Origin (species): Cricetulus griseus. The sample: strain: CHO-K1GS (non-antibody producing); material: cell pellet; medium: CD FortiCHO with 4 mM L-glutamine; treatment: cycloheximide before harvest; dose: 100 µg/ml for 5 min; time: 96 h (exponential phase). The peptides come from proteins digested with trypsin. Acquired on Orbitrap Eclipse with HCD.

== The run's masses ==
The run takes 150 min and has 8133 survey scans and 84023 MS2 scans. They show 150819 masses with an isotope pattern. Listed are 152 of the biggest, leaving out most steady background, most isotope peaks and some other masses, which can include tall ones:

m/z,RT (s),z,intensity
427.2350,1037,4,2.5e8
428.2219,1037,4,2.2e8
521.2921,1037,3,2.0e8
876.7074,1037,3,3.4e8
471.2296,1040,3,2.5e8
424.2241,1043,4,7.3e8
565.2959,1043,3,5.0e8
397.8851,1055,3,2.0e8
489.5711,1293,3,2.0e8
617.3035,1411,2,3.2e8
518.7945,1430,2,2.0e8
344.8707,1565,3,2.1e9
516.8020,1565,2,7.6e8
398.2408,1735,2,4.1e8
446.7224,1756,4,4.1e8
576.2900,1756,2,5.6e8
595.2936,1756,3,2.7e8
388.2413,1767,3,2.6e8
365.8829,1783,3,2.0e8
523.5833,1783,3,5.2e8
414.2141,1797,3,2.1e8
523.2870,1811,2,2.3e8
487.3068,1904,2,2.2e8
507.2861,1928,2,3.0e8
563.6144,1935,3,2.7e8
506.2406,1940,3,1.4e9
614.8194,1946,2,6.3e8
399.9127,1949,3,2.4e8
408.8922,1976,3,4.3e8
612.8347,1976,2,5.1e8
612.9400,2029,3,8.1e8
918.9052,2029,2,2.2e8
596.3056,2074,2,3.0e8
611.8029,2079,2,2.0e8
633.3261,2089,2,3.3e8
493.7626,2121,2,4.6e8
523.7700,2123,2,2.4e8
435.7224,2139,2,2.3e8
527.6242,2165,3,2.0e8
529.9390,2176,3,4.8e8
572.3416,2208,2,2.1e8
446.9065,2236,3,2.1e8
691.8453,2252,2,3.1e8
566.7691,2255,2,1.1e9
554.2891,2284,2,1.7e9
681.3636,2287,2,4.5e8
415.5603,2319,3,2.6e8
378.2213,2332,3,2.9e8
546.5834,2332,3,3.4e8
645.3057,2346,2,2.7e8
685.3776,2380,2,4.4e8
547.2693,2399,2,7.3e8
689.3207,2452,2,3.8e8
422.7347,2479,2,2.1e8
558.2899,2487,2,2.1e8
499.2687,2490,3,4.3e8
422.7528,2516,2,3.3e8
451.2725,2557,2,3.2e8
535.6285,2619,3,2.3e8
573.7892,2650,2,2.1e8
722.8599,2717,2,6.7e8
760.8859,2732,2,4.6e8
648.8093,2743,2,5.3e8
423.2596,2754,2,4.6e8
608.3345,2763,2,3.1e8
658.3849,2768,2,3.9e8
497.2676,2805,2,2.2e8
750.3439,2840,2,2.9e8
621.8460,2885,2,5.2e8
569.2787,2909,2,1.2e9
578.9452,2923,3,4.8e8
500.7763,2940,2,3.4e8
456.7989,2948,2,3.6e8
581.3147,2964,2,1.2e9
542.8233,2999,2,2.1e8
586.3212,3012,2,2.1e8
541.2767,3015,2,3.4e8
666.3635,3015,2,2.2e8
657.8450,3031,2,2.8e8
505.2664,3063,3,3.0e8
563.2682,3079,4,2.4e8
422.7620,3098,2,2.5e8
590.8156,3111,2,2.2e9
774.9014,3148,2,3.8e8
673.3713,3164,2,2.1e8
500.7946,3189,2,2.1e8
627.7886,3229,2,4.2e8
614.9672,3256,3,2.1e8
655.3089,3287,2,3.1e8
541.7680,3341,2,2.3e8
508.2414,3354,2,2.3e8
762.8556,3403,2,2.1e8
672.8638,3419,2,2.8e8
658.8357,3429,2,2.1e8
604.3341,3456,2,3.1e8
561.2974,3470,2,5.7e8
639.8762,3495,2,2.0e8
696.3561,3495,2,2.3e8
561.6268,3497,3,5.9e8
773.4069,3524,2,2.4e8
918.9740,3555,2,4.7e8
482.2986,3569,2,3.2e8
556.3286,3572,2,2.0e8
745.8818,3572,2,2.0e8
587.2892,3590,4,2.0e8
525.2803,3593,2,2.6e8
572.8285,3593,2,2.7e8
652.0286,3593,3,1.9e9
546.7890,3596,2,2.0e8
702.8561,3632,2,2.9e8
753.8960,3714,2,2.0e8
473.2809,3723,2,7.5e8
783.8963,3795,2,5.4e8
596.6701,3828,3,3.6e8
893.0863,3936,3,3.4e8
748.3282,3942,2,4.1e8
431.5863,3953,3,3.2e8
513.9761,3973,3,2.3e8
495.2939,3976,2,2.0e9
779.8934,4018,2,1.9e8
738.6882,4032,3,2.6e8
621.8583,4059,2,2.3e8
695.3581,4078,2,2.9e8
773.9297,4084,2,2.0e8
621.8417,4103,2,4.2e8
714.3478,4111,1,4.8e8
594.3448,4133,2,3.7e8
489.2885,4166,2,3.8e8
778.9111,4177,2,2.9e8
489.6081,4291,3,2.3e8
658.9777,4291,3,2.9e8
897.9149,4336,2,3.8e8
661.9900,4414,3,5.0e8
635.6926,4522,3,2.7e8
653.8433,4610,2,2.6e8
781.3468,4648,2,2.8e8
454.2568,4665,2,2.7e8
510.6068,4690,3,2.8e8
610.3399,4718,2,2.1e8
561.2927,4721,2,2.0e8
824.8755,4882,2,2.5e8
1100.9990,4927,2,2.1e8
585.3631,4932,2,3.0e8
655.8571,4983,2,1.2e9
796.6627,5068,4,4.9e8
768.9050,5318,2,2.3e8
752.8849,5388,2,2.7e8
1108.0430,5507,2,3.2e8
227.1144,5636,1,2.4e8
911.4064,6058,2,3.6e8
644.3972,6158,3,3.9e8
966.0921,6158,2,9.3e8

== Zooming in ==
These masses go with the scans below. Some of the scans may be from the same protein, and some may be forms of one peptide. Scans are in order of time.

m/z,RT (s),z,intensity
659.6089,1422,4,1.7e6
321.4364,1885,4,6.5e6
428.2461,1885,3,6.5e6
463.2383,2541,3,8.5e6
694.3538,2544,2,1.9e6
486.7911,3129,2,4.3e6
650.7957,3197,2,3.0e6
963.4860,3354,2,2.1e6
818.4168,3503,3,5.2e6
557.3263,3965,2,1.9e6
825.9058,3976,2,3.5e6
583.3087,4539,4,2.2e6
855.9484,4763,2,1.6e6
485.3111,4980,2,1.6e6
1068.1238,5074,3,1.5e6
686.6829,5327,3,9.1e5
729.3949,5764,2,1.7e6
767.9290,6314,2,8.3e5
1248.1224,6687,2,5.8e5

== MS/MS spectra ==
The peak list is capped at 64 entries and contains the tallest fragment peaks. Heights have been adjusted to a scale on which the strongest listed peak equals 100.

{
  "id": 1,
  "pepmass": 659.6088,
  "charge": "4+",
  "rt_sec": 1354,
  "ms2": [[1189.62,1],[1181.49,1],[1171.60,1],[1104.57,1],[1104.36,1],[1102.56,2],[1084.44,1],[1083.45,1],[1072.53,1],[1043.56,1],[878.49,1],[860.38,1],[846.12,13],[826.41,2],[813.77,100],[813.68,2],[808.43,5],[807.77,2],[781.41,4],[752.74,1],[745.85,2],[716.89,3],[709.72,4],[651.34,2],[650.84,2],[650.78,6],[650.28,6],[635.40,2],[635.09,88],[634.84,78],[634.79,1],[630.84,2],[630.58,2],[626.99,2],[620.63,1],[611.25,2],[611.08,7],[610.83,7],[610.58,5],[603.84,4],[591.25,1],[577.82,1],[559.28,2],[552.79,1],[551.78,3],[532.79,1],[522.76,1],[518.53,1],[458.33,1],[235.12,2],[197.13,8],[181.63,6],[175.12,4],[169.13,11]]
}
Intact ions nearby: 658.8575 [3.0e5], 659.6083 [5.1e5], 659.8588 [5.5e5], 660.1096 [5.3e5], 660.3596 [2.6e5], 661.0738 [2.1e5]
Best hit: VPPSQPRPESKPESQIPPQRPQR (very likely)
From: Ras GTPase-activating protein-binding protein 1 (G3bp1, A0A9J7JVX0)
Interpreted peaks:
mz,ion
813.77,y21+++
635.09,y22++++ M+1
634.84,y22++++
846.12,y22+++
169.13,a2
197.13,b2
610.83,y21++++ M+1
611.08,y21++++ M+2
610.58,y21++++
709.72,y18+++
175.12,y1
603.84,y10++
781.41,y20+++
716.89,y12++
878.49,y7

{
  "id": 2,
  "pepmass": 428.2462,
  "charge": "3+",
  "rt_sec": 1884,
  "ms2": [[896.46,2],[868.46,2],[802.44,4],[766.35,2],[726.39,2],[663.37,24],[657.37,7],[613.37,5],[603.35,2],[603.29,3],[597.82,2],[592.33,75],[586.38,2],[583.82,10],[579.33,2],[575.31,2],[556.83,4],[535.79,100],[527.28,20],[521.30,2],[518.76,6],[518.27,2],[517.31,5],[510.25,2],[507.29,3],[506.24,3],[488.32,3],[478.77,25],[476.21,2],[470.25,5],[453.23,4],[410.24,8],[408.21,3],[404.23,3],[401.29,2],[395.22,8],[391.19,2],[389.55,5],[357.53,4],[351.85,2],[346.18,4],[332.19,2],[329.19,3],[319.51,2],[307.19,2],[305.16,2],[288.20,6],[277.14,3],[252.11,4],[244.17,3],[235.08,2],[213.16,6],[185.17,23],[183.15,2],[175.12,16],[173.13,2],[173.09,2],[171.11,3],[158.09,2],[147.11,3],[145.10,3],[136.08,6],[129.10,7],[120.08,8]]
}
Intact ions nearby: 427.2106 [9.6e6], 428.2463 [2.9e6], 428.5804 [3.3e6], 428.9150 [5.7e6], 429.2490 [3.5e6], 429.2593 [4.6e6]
Best hit: VLNHRPIMFR (near certain)
From: Ras GTPase-activating protein-binding protein 1 (G3bp1, A0A9J7JVX0)
Interpreted peaks:
mz,ion
535.79,y8++
592.33,y9++
478.77,y7++
663.37,y5
185.17,a2
527.28,y8-NH3++
175.12,y1
583.82,y9-NH3++
395.22,y9+++
120.08,Imm-F
410.24,y6++
213.16,b2
470.25,y7-NH3++
357.53,y8+++
453.23,y3
252.11,int. NH
802.44,y6-NH3
408.21,int. NHR
332.19,y5++
158.09,y1-NH3
521.30,int. LNHR
305.16,y2-NH3
319.51,y7+++

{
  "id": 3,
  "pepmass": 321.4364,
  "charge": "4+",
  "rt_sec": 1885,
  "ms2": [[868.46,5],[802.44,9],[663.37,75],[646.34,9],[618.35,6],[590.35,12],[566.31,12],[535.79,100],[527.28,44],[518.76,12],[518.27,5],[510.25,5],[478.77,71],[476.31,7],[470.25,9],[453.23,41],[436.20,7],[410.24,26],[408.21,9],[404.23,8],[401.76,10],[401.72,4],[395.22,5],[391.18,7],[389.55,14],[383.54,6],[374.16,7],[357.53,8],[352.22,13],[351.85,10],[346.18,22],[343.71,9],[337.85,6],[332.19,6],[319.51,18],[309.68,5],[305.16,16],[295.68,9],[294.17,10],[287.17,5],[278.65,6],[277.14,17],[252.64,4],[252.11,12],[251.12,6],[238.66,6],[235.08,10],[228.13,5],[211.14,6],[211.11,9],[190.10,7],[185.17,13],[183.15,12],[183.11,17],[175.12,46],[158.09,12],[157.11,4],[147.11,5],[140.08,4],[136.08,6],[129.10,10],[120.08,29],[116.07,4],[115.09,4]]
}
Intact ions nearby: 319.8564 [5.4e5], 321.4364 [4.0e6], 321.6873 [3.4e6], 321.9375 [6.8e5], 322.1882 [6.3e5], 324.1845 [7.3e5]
The same neutral mass as scan 2, at another charge and at about the same time. Shared peaks include that scan's y5, y5++, y6++, y7++, y7+++, y8++, y8+++ and y9+++.
Best hit: VLNHRPIMFR (near certain)
From: Ras GTPase-activating protein-binding protein 1 (G3bp1, A0A9J7JVX0)
Interpreted peaks:
mz,ion
535.79,y8++
663.37,y5
478.77,y7++
175.12,y1
527.28,y8-NH3++
453.23,y3
120.08,Imm-F
410.24,y6++
319.51,y7+++
305.16,y2-NH3
185.17,a2
566.31,y4
252.11,int. NH
183.15,int. PI-CO
158.09,y1-NH3
294.17,int. HR
470.25,y7-NH3++
408.21,int. NHR
646.34,y5-NH3
802.44,y6-NH3
357.53,y8+++
436.20,y3-NH3
332.19,y5++
211.14,int. PI
228.13,int. LN
395.22,y9+++
401.72,y6-NH3++
157.11,y1-H2O

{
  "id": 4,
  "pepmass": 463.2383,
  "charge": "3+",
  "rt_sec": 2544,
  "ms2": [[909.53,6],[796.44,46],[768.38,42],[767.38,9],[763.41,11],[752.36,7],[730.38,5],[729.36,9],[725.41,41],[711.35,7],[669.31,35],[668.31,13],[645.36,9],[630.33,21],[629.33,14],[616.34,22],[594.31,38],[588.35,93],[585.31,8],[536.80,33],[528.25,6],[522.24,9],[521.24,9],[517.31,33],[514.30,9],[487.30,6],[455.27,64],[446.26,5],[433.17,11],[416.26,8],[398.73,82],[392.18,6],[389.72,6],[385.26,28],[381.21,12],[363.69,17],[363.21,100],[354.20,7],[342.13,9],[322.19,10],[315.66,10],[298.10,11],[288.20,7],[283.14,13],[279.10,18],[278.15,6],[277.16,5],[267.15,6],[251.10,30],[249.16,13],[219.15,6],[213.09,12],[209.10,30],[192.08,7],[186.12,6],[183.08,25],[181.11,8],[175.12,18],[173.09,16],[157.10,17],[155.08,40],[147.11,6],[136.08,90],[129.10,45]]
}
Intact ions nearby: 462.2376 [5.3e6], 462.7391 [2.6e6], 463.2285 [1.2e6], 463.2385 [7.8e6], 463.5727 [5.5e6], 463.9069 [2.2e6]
Best hit: EADYIAHATQLR (near certain)
From: Heme-binding protein 1 (Hebp1, G3HB42)
Interpreted peaks:
mz,ion
363.21,y6++
588.35,y5
136.08,Imm-Y
398.73,y7++
455.27,y8++
796.44,y7
725.41,y6
594.31,y10++
536.80,y9++
517.31,y4
251.10,int. DY-CO
209.10,int. AH
183.08,b2-H2O
279.10,int. DY
175.12,y1
173.09,a2
249.16,int. YI-CO
298.10,b3-H2O
322.19,int. IAH
585.31,y10-H2O++
181.11,int. AH-CO
416.26,y3
354.20,y6-H2O++
288.20,y2
389.72,y7-H2O++
909.53,y8
392.18,int. DYI
446.26,y8-H2O++
277.16,int. YI
Likely co-fragmented peptide: YFEQALR [z=2] - y4 487.30, y5 616.34, b6 752.36, y6 763.41

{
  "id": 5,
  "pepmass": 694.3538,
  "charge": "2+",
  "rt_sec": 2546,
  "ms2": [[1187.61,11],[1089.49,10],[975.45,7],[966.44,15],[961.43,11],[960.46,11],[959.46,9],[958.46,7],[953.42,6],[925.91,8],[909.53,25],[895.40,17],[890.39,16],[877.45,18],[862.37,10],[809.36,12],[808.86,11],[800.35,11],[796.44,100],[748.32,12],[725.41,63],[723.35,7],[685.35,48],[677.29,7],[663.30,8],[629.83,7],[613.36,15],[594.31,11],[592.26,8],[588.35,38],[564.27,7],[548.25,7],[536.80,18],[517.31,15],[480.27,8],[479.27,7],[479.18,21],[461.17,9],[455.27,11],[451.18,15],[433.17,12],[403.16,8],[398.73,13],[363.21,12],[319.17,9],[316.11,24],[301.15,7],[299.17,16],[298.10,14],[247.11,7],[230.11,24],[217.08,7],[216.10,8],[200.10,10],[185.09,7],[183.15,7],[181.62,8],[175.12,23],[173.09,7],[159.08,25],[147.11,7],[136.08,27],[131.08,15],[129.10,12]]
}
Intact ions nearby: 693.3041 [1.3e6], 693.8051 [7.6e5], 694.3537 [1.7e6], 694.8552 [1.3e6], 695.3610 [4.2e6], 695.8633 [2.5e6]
Same neutral mass as scan 4, in a different charge state and at about the same time. The peaks in common include scan 4's y6, y6++, y7, y7++, y8, y8++, y9++ and y10++.
Best hit: EADYIAHATQLR (near certain)
From: Heme-binding protein 1 (Hebp1, G3HB42)
Interpreted peaks:
mz,ion
796.44,y7
725.41,y6
685.35,precursor-H2O++
588.35,y5
136.08,Imm-Y
909.53,y8
230.11,int. TQ
316.11,b3
175.12,y1
479.18,b4
536.80,y9++
451.18,a4
517.31,y4
298.10,b3-H2O
398.73,y7++
363.21,y6++
594.31,y10++
455.27,y8++
1187.61,y10
800.35,b7
461.17,b4-H2O
663.30,b6
592.26,b5
629.83,y11++
564.27,a5
301.15,int. ATQ
173.09,a2

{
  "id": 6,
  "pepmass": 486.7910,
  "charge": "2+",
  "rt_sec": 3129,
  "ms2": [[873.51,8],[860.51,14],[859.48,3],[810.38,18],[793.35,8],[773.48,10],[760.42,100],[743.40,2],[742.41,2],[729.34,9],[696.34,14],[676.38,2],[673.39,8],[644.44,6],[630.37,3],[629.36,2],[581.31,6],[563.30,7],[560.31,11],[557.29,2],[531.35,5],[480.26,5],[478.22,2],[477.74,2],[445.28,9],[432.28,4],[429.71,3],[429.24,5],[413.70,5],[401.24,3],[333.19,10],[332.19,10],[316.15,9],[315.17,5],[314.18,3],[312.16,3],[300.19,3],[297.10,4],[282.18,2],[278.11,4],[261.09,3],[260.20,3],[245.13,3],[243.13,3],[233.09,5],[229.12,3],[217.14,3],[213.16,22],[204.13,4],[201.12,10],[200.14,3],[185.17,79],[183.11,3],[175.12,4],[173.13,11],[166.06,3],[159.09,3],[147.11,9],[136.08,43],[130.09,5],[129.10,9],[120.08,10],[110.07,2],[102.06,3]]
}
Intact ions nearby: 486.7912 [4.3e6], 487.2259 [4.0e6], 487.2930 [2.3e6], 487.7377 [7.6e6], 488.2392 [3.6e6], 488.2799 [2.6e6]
Best hit: VISLDIQGK (near certain)
From: Beta-galactosidase (Glb1, A0A8C2MFC6)
Interpreted peaks:
mz,ion
760.42,y7
185.17,a2
213.16,b2
560.31,y5
332.19,y3
147.11,y1
445.28,y4
316.15,int. SLD
129.10,y1-H2O
873.51,y8
673.39,y6
429.24,int. ISLD
130.09,y1-NH3
315.17,y3-NH3
204.13,y2
314.18,y3-H2O
300.19,b3
229.12,int. LD
742.41,y7-H2O
282.18,b3-H2O
743.40,y7-NH3
Likely co-fragmented peptide: LSEIVTLAK [z=2] - b2 201.12, y4 432.28, y5 531.35, y6 644.44, y7 773.48, y8 860.51

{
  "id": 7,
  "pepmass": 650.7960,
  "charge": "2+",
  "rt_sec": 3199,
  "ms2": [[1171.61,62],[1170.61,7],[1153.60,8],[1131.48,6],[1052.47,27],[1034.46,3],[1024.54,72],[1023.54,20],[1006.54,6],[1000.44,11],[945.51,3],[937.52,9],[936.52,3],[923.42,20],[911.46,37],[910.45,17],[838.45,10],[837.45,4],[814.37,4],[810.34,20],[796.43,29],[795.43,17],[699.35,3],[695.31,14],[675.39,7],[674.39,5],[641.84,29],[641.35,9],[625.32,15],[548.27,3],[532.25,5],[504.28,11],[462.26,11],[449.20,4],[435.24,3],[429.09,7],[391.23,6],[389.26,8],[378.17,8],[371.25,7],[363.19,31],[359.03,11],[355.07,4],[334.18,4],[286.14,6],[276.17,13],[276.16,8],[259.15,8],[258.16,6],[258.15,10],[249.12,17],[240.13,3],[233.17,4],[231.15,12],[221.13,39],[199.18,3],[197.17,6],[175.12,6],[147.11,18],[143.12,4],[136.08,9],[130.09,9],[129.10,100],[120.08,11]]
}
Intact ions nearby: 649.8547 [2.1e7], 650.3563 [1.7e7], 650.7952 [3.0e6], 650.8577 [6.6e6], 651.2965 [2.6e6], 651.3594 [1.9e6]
Best hit: TFELDYNQDR (near certain)
From: Beta-galactosidase (Glb1, A0A8C2MFC6)
Interpreted peaks:
mz,ion
221.13,a2
1052.47,y8
923.42,y7
810.34,y6
249.12,b2
695.31,y5
120.08,Imm-F
136.08,Imm-Y
378.17,b3
175.12,y1
532.25,y4
1034.46,y8-H2O

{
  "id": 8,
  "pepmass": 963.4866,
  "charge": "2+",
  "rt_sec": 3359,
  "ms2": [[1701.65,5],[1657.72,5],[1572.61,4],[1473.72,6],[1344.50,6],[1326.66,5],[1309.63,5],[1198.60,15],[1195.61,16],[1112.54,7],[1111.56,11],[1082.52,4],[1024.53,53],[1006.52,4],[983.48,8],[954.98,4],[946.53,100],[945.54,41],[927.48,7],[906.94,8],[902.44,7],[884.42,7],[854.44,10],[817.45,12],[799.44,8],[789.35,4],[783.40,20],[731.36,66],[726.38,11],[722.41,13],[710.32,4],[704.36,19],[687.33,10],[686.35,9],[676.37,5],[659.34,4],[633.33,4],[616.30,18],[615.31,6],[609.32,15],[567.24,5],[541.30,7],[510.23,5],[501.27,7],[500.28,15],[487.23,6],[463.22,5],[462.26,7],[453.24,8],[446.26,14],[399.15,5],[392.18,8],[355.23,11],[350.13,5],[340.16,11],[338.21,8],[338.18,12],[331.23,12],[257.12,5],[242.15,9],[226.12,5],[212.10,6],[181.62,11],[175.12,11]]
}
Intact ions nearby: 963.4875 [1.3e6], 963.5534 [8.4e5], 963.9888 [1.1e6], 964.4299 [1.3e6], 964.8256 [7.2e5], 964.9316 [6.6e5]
Best hit: IPNQFQSSPPVPGDESVK (near certain)
From: Heme-binding protein 1 (Hebp1, G3HB42)
Interpreted peaks:
mz,ion
731.36,y7
1024.53,y10
616.30,y6-H2O
1195.61,b11
1198.60,y12
1111.56,y11
340.16,int. PNQ
906.94,y17++
453.24,b4
884.42,b8-H2O
902.44,b8
462.26,y4
927.48,y9
487.23,int. PNQF
1473.72,y14
399.15,int. PGDE
1309.63,y13-NH3
1326.66,y13
1006.52,y10-H2O
954.98,precursor-NH3++

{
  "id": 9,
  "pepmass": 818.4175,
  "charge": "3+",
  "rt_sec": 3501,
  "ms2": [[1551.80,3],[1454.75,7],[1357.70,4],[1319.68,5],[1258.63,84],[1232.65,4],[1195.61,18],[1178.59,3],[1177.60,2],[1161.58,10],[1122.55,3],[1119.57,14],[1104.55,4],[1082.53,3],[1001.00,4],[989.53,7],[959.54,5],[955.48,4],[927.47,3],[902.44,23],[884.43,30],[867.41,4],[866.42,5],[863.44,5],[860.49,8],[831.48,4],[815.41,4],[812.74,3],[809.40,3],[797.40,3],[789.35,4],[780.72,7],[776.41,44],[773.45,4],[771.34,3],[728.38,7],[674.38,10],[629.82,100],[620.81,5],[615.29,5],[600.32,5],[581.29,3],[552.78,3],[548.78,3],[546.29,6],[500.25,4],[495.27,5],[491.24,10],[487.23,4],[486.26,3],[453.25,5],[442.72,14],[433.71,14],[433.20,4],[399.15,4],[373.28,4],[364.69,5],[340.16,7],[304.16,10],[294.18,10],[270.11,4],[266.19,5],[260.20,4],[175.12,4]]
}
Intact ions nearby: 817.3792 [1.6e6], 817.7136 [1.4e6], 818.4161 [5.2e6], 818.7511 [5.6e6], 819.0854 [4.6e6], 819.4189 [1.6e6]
Against scan 8, the neutral mass is about 527.27 Da heavier. The peaks in common include that scan's b4, b8 and b11. Shifted by that mass: that scan's y4 to 989.53 (y8 here), y7 to 1258.63 (y11 here), y9 to 1454.75 (y13 here), y10 to 1551.80 (y14 here).
Best hit: IPNQFQSSPPVPGDESVKIEER (very likely)
From: Heme-binding protein 1 (Hebp1, G3HB42)
Interpreted peaks:
mz,ion
629.82,y11++
1258.63,y11
776.41,y14++
884.43,b8-H2O
902.44,b8
1195.61,b11
304.16,y2
674.38,y5
1161.58,y10
294.18,int. PPV
860.49,y7
728.38,b6
989.53,y8
780.72,y21+++
340.16,int. PNQ
1454.75,y13
546.29,y4
863.44,y16++
615.29,int. PNQFQ
600.32,b5
495.27,y8++
453.25,b4
620.81,y11-H2O++
270.11,int. PGD
399.15,int. PGDE
433.20,y3
773.45,y6
1001.00,y18++
1104.55,y9
487.23,int. PNQF
815.41,b7
1357.70,y12
175.12,y1
1178.59,b11-NH3
797.40,b7-H2O
581.29,y10++
812.74,precursor-NH3+++
1551.80,y14
552.78,y9++
927.47,y17++
1177.60,b11-H2O
Likely co-fragmented peptide: TSESLC[Carbamidomethyl]QNNMVILK [z=2] - y2 260.20, y3 373.28, y7 831.48, y8 959.54, y9 1119.57, y10 1232.65, y11 1319.68

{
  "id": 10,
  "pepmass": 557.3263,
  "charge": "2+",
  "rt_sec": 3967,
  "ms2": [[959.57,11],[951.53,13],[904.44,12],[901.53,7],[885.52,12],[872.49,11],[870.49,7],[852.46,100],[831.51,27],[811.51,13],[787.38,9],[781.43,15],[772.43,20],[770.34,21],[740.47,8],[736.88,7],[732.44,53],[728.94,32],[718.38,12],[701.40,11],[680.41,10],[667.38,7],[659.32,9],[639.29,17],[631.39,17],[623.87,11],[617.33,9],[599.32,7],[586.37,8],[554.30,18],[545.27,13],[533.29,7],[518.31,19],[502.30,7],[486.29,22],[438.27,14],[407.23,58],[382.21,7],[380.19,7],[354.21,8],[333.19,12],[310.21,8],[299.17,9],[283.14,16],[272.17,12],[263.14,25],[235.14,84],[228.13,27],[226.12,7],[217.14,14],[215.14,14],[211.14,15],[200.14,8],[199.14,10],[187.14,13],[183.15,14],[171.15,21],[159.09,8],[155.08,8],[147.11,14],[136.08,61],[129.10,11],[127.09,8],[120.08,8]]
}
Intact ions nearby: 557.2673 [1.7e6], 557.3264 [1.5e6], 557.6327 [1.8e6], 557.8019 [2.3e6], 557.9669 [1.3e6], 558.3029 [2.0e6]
Best hit: GPQVTLFVPR (near certain)
From: Beta-galactosidase (Glb1, A0A8C2MFC6)
Interpreted peaks:
mz,ion
732.44,y6
831.51,y7
518.31,y4
631.39,y5
283.14,b3
272.17,y2
959.57,y8
354.21,y3-NH3
120.08,Imm-F
127.09,a2
155.08,b2
382.21,b4
Likely co-fragmented peptide: EHIMQMLQNPDWK [z=3] - y1 147.11, y2 333.19, b3 380.19, y4 545.27, b5 639.29, y5 659.32, b6 770.34, y6 787.38

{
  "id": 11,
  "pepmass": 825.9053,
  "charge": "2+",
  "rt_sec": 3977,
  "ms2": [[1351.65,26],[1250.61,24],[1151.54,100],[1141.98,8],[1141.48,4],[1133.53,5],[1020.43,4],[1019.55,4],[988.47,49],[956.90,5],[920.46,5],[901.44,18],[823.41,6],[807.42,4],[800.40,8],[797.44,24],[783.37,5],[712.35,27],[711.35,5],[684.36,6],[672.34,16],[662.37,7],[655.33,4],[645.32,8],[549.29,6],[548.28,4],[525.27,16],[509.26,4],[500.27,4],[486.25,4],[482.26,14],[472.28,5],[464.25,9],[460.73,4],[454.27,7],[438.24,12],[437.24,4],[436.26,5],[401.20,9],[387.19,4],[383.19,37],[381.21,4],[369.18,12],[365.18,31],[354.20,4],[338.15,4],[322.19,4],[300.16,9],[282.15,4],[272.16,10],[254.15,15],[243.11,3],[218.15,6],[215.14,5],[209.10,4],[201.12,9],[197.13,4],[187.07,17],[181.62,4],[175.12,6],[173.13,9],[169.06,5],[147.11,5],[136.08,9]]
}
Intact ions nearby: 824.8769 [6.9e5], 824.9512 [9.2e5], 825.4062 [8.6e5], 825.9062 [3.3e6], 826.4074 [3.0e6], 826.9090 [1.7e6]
Best hit: EGITVYSTQFSGYAK (near certain)
From: Heme-binding protein 1 (Hebp1, G3HB42)
Interpreted peaks:
mz,ion
1151.54,y10
988.47,y9
383.19,b4-H2O
1351.65,y12
1250.61,y11
901.44,y8
187.07,b2
672.34,y6
525.27,y5
482.26,b5-H2O
438.24,y4
272.16,a3
401.20,b4
300.16,b3
136.08,Imm-Y
201.12,y2-NH3
645.32,b6-H2O
800.40,y7
218.15,y2
472.28,a5
1133.53,y10-H2O
147.11,y1
169.06,b2-H2O
783.37,y7-NH3
215.14,int. IT
197.13,int. IT-H2O
282.15,b3-H2O
381.21,y3
500.27,b5

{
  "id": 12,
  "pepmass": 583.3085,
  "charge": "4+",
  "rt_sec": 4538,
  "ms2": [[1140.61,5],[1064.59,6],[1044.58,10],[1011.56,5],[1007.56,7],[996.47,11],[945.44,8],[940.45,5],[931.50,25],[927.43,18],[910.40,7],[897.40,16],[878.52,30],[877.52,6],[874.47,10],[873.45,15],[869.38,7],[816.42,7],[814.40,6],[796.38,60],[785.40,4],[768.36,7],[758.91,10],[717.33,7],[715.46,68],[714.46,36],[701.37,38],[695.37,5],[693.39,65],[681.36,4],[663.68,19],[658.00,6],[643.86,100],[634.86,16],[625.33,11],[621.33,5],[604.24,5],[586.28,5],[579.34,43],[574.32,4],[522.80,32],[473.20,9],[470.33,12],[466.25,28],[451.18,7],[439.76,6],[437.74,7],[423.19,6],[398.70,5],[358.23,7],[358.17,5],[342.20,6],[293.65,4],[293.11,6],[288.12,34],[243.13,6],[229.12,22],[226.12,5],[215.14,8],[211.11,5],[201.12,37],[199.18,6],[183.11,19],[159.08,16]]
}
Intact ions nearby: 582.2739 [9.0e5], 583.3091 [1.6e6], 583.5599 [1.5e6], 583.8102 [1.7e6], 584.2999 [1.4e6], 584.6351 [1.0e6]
Best hit: EVLDKNDMVELLGPRPFTEK (near certain)
From: AFG3-like protein 2 isoform X2 (Afg3l2, A0A9J7JHN4)
Interpreted peaks:
mz,ion
643.86,y11++
693.39,y12++
796.38,b7-H2O
579.34,y10++
701.37,y18+++
201.12,a2
522.80,y9++
466.25,y8++
931.50,y8
229.12,b2
663.68,y17+++
927.43,b8-H2O
634.86,y11-H2O++
873.45,y15++
625.33,y16+++
758.91,y13++
1044.58,y9
473.20,int. DKND
945.44,b8
215.14,int. EL-CO
437.74,y7++
816.42,y14++
243.13,int. EL
814.40,b7
342.20,b3
211.11,b2-H2O
398.70,b7-H2O++
621.33,y5
358.17,int. DKN
681.36,b6-H2O
Likely co-fragmented peptide: TGEYPFPLIK [z=2] - b2 159.08, b3 288.12, b4 451.18, y4 470.33, y6 714.46, y7 877.52

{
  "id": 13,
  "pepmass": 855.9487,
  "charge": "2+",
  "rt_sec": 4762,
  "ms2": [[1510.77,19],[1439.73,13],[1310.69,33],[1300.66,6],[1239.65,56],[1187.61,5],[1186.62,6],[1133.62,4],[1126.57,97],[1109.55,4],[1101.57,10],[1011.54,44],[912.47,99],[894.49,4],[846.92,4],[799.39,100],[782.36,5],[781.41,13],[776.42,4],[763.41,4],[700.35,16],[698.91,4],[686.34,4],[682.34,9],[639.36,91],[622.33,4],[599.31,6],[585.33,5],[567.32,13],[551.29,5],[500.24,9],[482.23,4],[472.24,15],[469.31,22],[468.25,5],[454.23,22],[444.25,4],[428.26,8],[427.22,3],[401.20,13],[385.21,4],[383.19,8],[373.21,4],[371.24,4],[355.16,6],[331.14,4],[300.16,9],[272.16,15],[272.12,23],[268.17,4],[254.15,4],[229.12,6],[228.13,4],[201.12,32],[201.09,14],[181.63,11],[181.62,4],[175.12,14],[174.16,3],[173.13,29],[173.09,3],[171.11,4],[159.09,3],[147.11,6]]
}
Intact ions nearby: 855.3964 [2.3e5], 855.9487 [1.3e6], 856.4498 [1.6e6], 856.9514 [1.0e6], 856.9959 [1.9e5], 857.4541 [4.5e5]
Best hit: TVAEALDVLC[Carbamidomethyl]PNGPVR (near certain)
From: Beta-galactosidase (Glb1, A0A8C2MFC6)
Interpreted peaks:
mz,ion
799.39,y7
912.47,y8
1126.57,y10
639.36,y6
1239.65,y11
1011.54,y9
1310.69,y12
201.12,b2
173.13,a2
272.12,int. AEA
454.23,b5-H2O
1510.77,y14
700.35,b7
272.16,b3
472.24,b5
175.12,y1
201.09,int. AE
401.20,b4
781.41,b8-H2O
567.32,b6-H2O
1439.73,y13
682.34,b7-H2O
300.16,int. VAE
383.19,b4-H2O
428.26,y4
229.12,int. LD
782.36,y7-NH3
585.33,b6
371.24,y3
254.15,b3-H2O
385.21,int. AEAL
373.21,a4
622.33,y6-NH3
444.25,a5
1109.55,y10-NH3
894.49,b9-H2O
171.11,int. VA
173.09,int. AE-CO

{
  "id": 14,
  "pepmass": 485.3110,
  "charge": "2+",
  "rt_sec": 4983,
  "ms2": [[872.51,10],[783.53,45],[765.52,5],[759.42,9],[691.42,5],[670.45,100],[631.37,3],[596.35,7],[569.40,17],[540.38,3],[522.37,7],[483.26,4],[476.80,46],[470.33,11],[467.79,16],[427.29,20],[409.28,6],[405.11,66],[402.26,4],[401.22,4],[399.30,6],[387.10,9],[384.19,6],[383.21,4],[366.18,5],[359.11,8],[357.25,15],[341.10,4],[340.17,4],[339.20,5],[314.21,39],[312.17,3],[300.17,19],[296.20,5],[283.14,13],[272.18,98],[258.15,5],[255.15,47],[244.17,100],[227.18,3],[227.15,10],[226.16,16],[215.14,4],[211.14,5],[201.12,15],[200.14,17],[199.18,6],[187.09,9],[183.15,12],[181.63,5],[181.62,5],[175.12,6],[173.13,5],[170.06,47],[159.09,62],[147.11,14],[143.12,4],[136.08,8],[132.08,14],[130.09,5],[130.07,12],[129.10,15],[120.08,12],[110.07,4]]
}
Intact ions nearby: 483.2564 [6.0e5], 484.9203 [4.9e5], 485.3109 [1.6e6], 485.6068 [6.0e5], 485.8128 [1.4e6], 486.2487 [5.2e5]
Best hit: WLTVLLPK (near certain)
From: Beta-galactosidase (Glb1, A0A8C2MFC6)
Interpreted peaks:
mz,ion
244.17,y2
670.45,y6
272.18,a2
159.09,Imm-W
476.80,precursor-NH3++
783.53,y7
314.21,int. LTV
427.29,int. LTVL
300.17,b2
569.40,y5
226.16,y2-H2O
129.10,y1-H2O
201.12,int. TV
357.25,y3
147.11,y1
183.15,int. LP-CO
470.33,y4
227.15,y4-NH3++
199.18,int. LL-CO
173.13,int. TV-CO
296.20,int. LTV-H2O
211.14,int. LP
130.09,y1-NH3
765.52,y7-H2O
401.22,b3
383.21,b3-H2O
215.14,int. LT
227.18,int. LL

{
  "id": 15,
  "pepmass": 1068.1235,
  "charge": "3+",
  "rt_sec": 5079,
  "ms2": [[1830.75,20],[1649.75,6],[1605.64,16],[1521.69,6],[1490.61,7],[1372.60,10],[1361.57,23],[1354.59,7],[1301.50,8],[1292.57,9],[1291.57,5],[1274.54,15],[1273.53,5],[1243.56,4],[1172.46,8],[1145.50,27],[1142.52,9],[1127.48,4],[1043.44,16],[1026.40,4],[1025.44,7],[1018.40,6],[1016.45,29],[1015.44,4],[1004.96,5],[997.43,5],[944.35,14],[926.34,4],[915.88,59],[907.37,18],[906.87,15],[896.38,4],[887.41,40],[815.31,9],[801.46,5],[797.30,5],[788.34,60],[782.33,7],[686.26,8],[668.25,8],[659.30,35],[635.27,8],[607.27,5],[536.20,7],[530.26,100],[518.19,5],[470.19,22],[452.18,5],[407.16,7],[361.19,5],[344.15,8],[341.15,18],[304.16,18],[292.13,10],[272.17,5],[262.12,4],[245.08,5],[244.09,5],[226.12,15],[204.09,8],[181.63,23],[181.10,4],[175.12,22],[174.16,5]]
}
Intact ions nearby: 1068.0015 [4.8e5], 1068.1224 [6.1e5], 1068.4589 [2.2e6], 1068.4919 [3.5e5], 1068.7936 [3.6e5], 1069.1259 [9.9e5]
Best hit: YQDEVFGGFVTEPQDESEEEVEEPEER (near certain)
From: Ras GTPase-activating protein-binding protein 1 (G3bp1, A0A9J7JVX0)
Interpreted peaks:
mz,ion
530.26,y4
788.34,y6
915.88,y15++
887.41,y7
659.30,y5
1016.45,y8
1145.50,y9
1361.57,y11
175.12,y1
470.19,int. EPQD
1830.75,y15
907.37,y15-NH3++
341.15,int. PQD
304.16,y2
1605.64,y13
1274.54,y10
906.87,y15-H2O++
226.12,int. PQ
292.13,b2
1372.60,b12
1142.52,b10
635.27,b5
686.26,int. PQDESE
344.15,int. DEV
407.16,b3
1025.44,b9-H2O
1490.61,y12
782.33,b6
536.20,b4
1354.59,b12-H2O
244.09,int. QD
245.08,int. DE
361.19,int. VFGG
518.19,b4-H2O
607.27,a5
262.12,int. FGG
1127.48,y9-H2O
896.38,b8
1243.56,b11

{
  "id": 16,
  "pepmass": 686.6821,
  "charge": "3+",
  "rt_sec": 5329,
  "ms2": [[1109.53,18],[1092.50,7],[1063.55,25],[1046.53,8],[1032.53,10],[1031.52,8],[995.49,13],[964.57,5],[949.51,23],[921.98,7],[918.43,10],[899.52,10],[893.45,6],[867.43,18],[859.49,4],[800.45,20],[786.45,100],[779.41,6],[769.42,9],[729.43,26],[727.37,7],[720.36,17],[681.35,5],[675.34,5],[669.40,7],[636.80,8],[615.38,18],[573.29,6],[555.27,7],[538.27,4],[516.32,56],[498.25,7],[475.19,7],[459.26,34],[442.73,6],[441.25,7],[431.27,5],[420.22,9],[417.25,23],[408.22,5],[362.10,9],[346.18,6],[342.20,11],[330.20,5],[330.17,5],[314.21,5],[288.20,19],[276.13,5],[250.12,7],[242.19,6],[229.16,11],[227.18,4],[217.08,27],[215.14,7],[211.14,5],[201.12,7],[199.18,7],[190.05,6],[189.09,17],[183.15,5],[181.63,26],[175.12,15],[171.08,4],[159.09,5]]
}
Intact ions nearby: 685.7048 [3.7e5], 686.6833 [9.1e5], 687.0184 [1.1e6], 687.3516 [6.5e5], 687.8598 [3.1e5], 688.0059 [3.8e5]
Best hit: SELKDFFQNYGNVVELR (near certain)
From: Ras GTPase-activating protein-binding protein 1 (G3bp1, A0A9J7JVX0)
Interpreted peaks:
mz,ion
786.45,y7
516.32,y4
217.08,b2
729.43,y6
1063.55,y9
949.51,y8
417.25,y3
288.20,y2
867.43,b7
615.38,y5
1109.53,b9
189.09,a2
720.36,b6
175.12,y1
995.49,b8
342.20,int. VEL
769.42,y7-NH3
636.80,b10++
1046.53,y9-NH3
1092.50,b9-NH3
555.27,b9++
498.25,b8++
573.29,b5
242.19,int. LK
330.17,b3
276.13,int. FQ
538.27,int. KDFF

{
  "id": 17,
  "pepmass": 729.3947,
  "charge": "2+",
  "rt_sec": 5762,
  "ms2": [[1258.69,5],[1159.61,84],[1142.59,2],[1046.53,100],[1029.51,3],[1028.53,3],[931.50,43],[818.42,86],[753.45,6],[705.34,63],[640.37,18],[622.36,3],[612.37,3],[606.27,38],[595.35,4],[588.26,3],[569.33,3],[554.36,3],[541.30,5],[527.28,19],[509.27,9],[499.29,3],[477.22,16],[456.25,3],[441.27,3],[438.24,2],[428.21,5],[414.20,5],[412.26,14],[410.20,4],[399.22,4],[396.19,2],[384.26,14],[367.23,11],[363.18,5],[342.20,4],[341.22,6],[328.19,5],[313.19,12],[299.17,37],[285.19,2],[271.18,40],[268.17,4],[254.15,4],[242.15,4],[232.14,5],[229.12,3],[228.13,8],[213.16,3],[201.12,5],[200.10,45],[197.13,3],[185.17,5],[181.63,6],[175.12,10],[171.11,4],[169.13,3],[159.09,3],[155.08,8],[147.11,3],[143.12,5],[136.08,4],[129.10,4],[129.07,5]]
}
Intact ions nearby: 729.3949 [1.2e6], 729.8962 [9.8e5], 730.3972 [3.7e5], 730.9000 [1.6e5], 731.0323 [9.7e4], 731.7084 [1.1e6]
Best hit: AGAVLDILVENMGR (near certain)
From: Beta-galactosidase (Glb1, A0A8C2MFC6)
Interpreted peaks:
mz,ion
1046.53,y9
818.42,y7
1159.61,y10
705.34,y6
200.10,b3
931.50,y8
271.18,a4
606.27,y5
299.17,b4
527.28,b6
640.37,b7
477.22,y4
384.26,a5
412.26,b5
175.12,y1
509.27,b6-H2O
228.13,int. GAV
753.45,b8
341.22,int. GAVL
328.19,int. VLD
1258.69,y11
232.14,y2
143.12,int. AV-CO
363.18,y3
185.17,int. VL-CO
129.07,b2
201.12,int. LD-CO
342.20,int. LDI
399.22,int. AVLD
171.11,int. AV
213.16,int. VL
612.37,a7
229.12,int. LD
1029.51,y9-NH3
441.27,int. VLDI
499.29,a6
622.36,b7-H2O
456.25,int. LVEN
588.26,y5-H2O
1028.53,y9-H2O
1142.59,y10-NH3

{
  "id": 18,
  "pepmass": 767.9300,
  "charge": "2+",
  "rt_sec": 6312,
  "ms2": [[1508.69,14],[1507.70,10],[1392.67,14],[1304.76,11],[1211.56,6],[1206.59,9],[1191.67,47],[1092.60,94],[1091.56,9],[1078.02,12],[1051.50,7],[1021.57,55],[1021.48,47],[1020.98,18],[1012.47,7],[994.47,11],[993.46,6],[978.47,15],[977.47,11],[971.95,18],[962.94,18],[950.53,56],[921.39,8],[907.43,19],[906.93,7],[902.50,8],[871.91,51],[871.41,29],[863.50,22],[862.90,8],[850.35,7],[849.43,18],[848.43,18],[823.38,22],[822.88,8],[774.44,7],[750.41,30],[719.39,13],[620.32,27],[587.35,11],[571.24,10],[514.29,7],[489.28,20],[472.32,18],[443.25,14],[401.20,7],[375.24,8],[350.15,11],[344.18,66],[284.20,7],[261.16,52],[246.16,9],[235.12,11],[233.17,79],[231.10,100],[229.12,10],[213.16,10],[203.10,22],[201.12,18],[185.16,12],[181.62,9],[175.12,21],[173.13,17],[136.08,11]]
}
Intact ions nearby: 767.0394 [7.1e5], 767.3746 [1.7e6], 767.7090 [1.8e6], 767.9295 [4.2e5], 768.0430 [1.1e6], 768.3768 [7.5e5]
Best hit: TEIVAASLYDLLAR (near certain)
From: Beta-galactosidase (Glb1, A0A8C2MFC6)
Interpreted peaks:
mz,ion
231.10,b2
1092.60,y10
344.18,b3
950.53,y8
1021.57,y9
1191.67,y11
750.41,y6
863.50,y7
203.10,a2
175.12,y1
472.32,y4
201.12,int. SL
173.13,int. SL-CO
443.25,b4
185.16,int. IV-CO
136.08,Imm-Y
1304.76,y12
587.35,y5
229.12,int. DL
213.16,int. IV
246.16,y2
514.29,b5
284.20,int. IVA

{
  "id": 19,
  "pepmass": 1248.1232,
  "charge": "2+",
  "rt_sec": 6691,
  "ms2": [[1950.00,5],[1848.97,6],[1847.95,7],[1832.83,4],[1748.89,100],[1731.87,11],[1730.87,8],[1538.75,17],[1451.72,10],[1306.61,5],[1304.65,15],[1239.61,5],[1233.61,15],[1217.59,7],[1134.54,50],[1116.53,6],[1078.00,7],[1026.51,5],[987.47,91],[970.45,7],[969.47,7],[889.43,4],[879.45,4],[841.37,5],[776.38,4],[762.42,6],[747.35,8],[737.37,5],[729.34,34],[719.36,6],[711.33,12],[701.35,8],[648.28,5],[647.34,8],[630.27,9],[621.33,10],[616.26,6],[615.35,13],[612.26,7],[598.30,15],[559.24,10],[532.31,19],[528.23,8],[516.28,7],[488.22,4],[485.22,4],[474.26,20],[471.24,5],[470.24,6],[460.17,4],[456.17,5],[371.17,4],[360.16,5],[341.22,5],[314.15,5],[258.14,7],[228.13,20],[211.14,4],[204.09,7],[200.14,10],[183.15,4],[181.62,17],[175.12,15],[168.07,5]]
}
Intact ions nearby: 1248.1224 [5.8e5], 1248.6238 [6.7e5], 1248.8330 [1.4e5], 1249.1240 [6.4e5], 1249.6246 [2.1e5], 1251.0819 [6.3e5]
Best hit: GIGMGMTVPISFAVFPNEDGSLQK (near certain)
From: Heme-binding protein 1 (Hebp1, G3HB42)
Interpreted peaks:
mz,ion
1748.89,y16
987.47,y9
1134.54,y10
729.34,b8-H2O
228.13,b3
532.31,y5
1538.75,y14
1233.61,y11
1304.65,y12
615.35,int. PISFAV
1731.87,y16-NH3
200.14,a3
1451.72,y13
630.27,b7-H2O
647.34,y6
747.35,b8
1730.87,y16-H2O
516.28,int. PISFA
970.45,y9-NH3
258.14,y2-NH3
969.47,y9-H2O
1847.95,y17
719.36,a8
1116.53,y10-H2O
1239.61,precursor-NH3++
648.28,b7
456.17,int. PNED
1026.51,b11-H2O
488.22,int. FPNE
183.15,int. PI-CO
211.14,int. PI
776.38,y7

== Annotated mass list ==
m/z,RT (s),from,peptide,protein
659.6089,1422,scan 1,VPPSQPRPESKPESQIPPQRPQR,G3bp1
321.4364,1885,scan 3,VLNHRPIMFR,G3bp1
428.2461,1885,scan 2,VLNHRPIMFR,G3bp1
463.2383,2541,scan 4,EADYIAHATQLR,Hebp1
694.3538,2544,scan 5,EADYIAHATQLR,Hebp1
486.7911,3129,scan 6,VISLDIQGK,Glb1
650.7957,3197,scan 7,TFELDYNQDR,Glb1
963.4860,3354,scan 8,IPNQFQSSPPVPGDESVK,Hebp1
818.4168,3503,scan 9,IPNQFQSSPPVPGDESVKIEER,Hebp1
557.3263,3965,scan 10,GPQVTLFVPR,Glb1
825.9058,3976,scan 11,EGITVYSTQFSGYAK,Hebp1
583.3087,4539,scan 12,EVLDKNDMVELLGPRPFTEK,Afg3l2
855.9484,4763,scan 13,TVAEALDVLC[Carbamidomethyl]PNGPVR,Glb1
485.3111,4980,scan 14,WLTVLLPK,Glb1
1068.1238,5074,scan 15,YQDEVFGGFVTEPQDESEEEVEEPEER,G3bp1
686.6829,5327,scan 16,SELKDFFQNYGNVVELR,G3bp1
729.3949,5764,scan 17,AGAVLDILVENMGR,Glb1
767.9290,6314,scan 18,TEIVAASLYDLLAR,Glb1
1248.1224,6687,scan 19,GIGMGMTVPISFAVFPNEDGSLQK,Hebp1

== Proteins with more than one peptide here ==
- Scans 1, 2, 3, 15 and 16: 4 peptides of Ras GTPase-activating protein-binding protein 1 (G3bp1, A0A9J7JVX0). These scans cover residues 133-159, 275-297, 352-368 and 392-401 of its 465 residues.
- Scans 4, 5, 8, 9, 11 and 19: 5 peptides of Heme-binding protein 1 (Hebp1, G3HB42). These scans cover residues 73-96 and 104-152 of its 190 residues.
- Scans 6, 7, 10, 13, 14, 17 and 18: 7 peptides of Beta-galactosidase (Glb1, A0A8C2MFC6). These scans cover residues 31-40, 161-168, 286-299, 384-399, 461-483 and 597-606 of its 668 residues.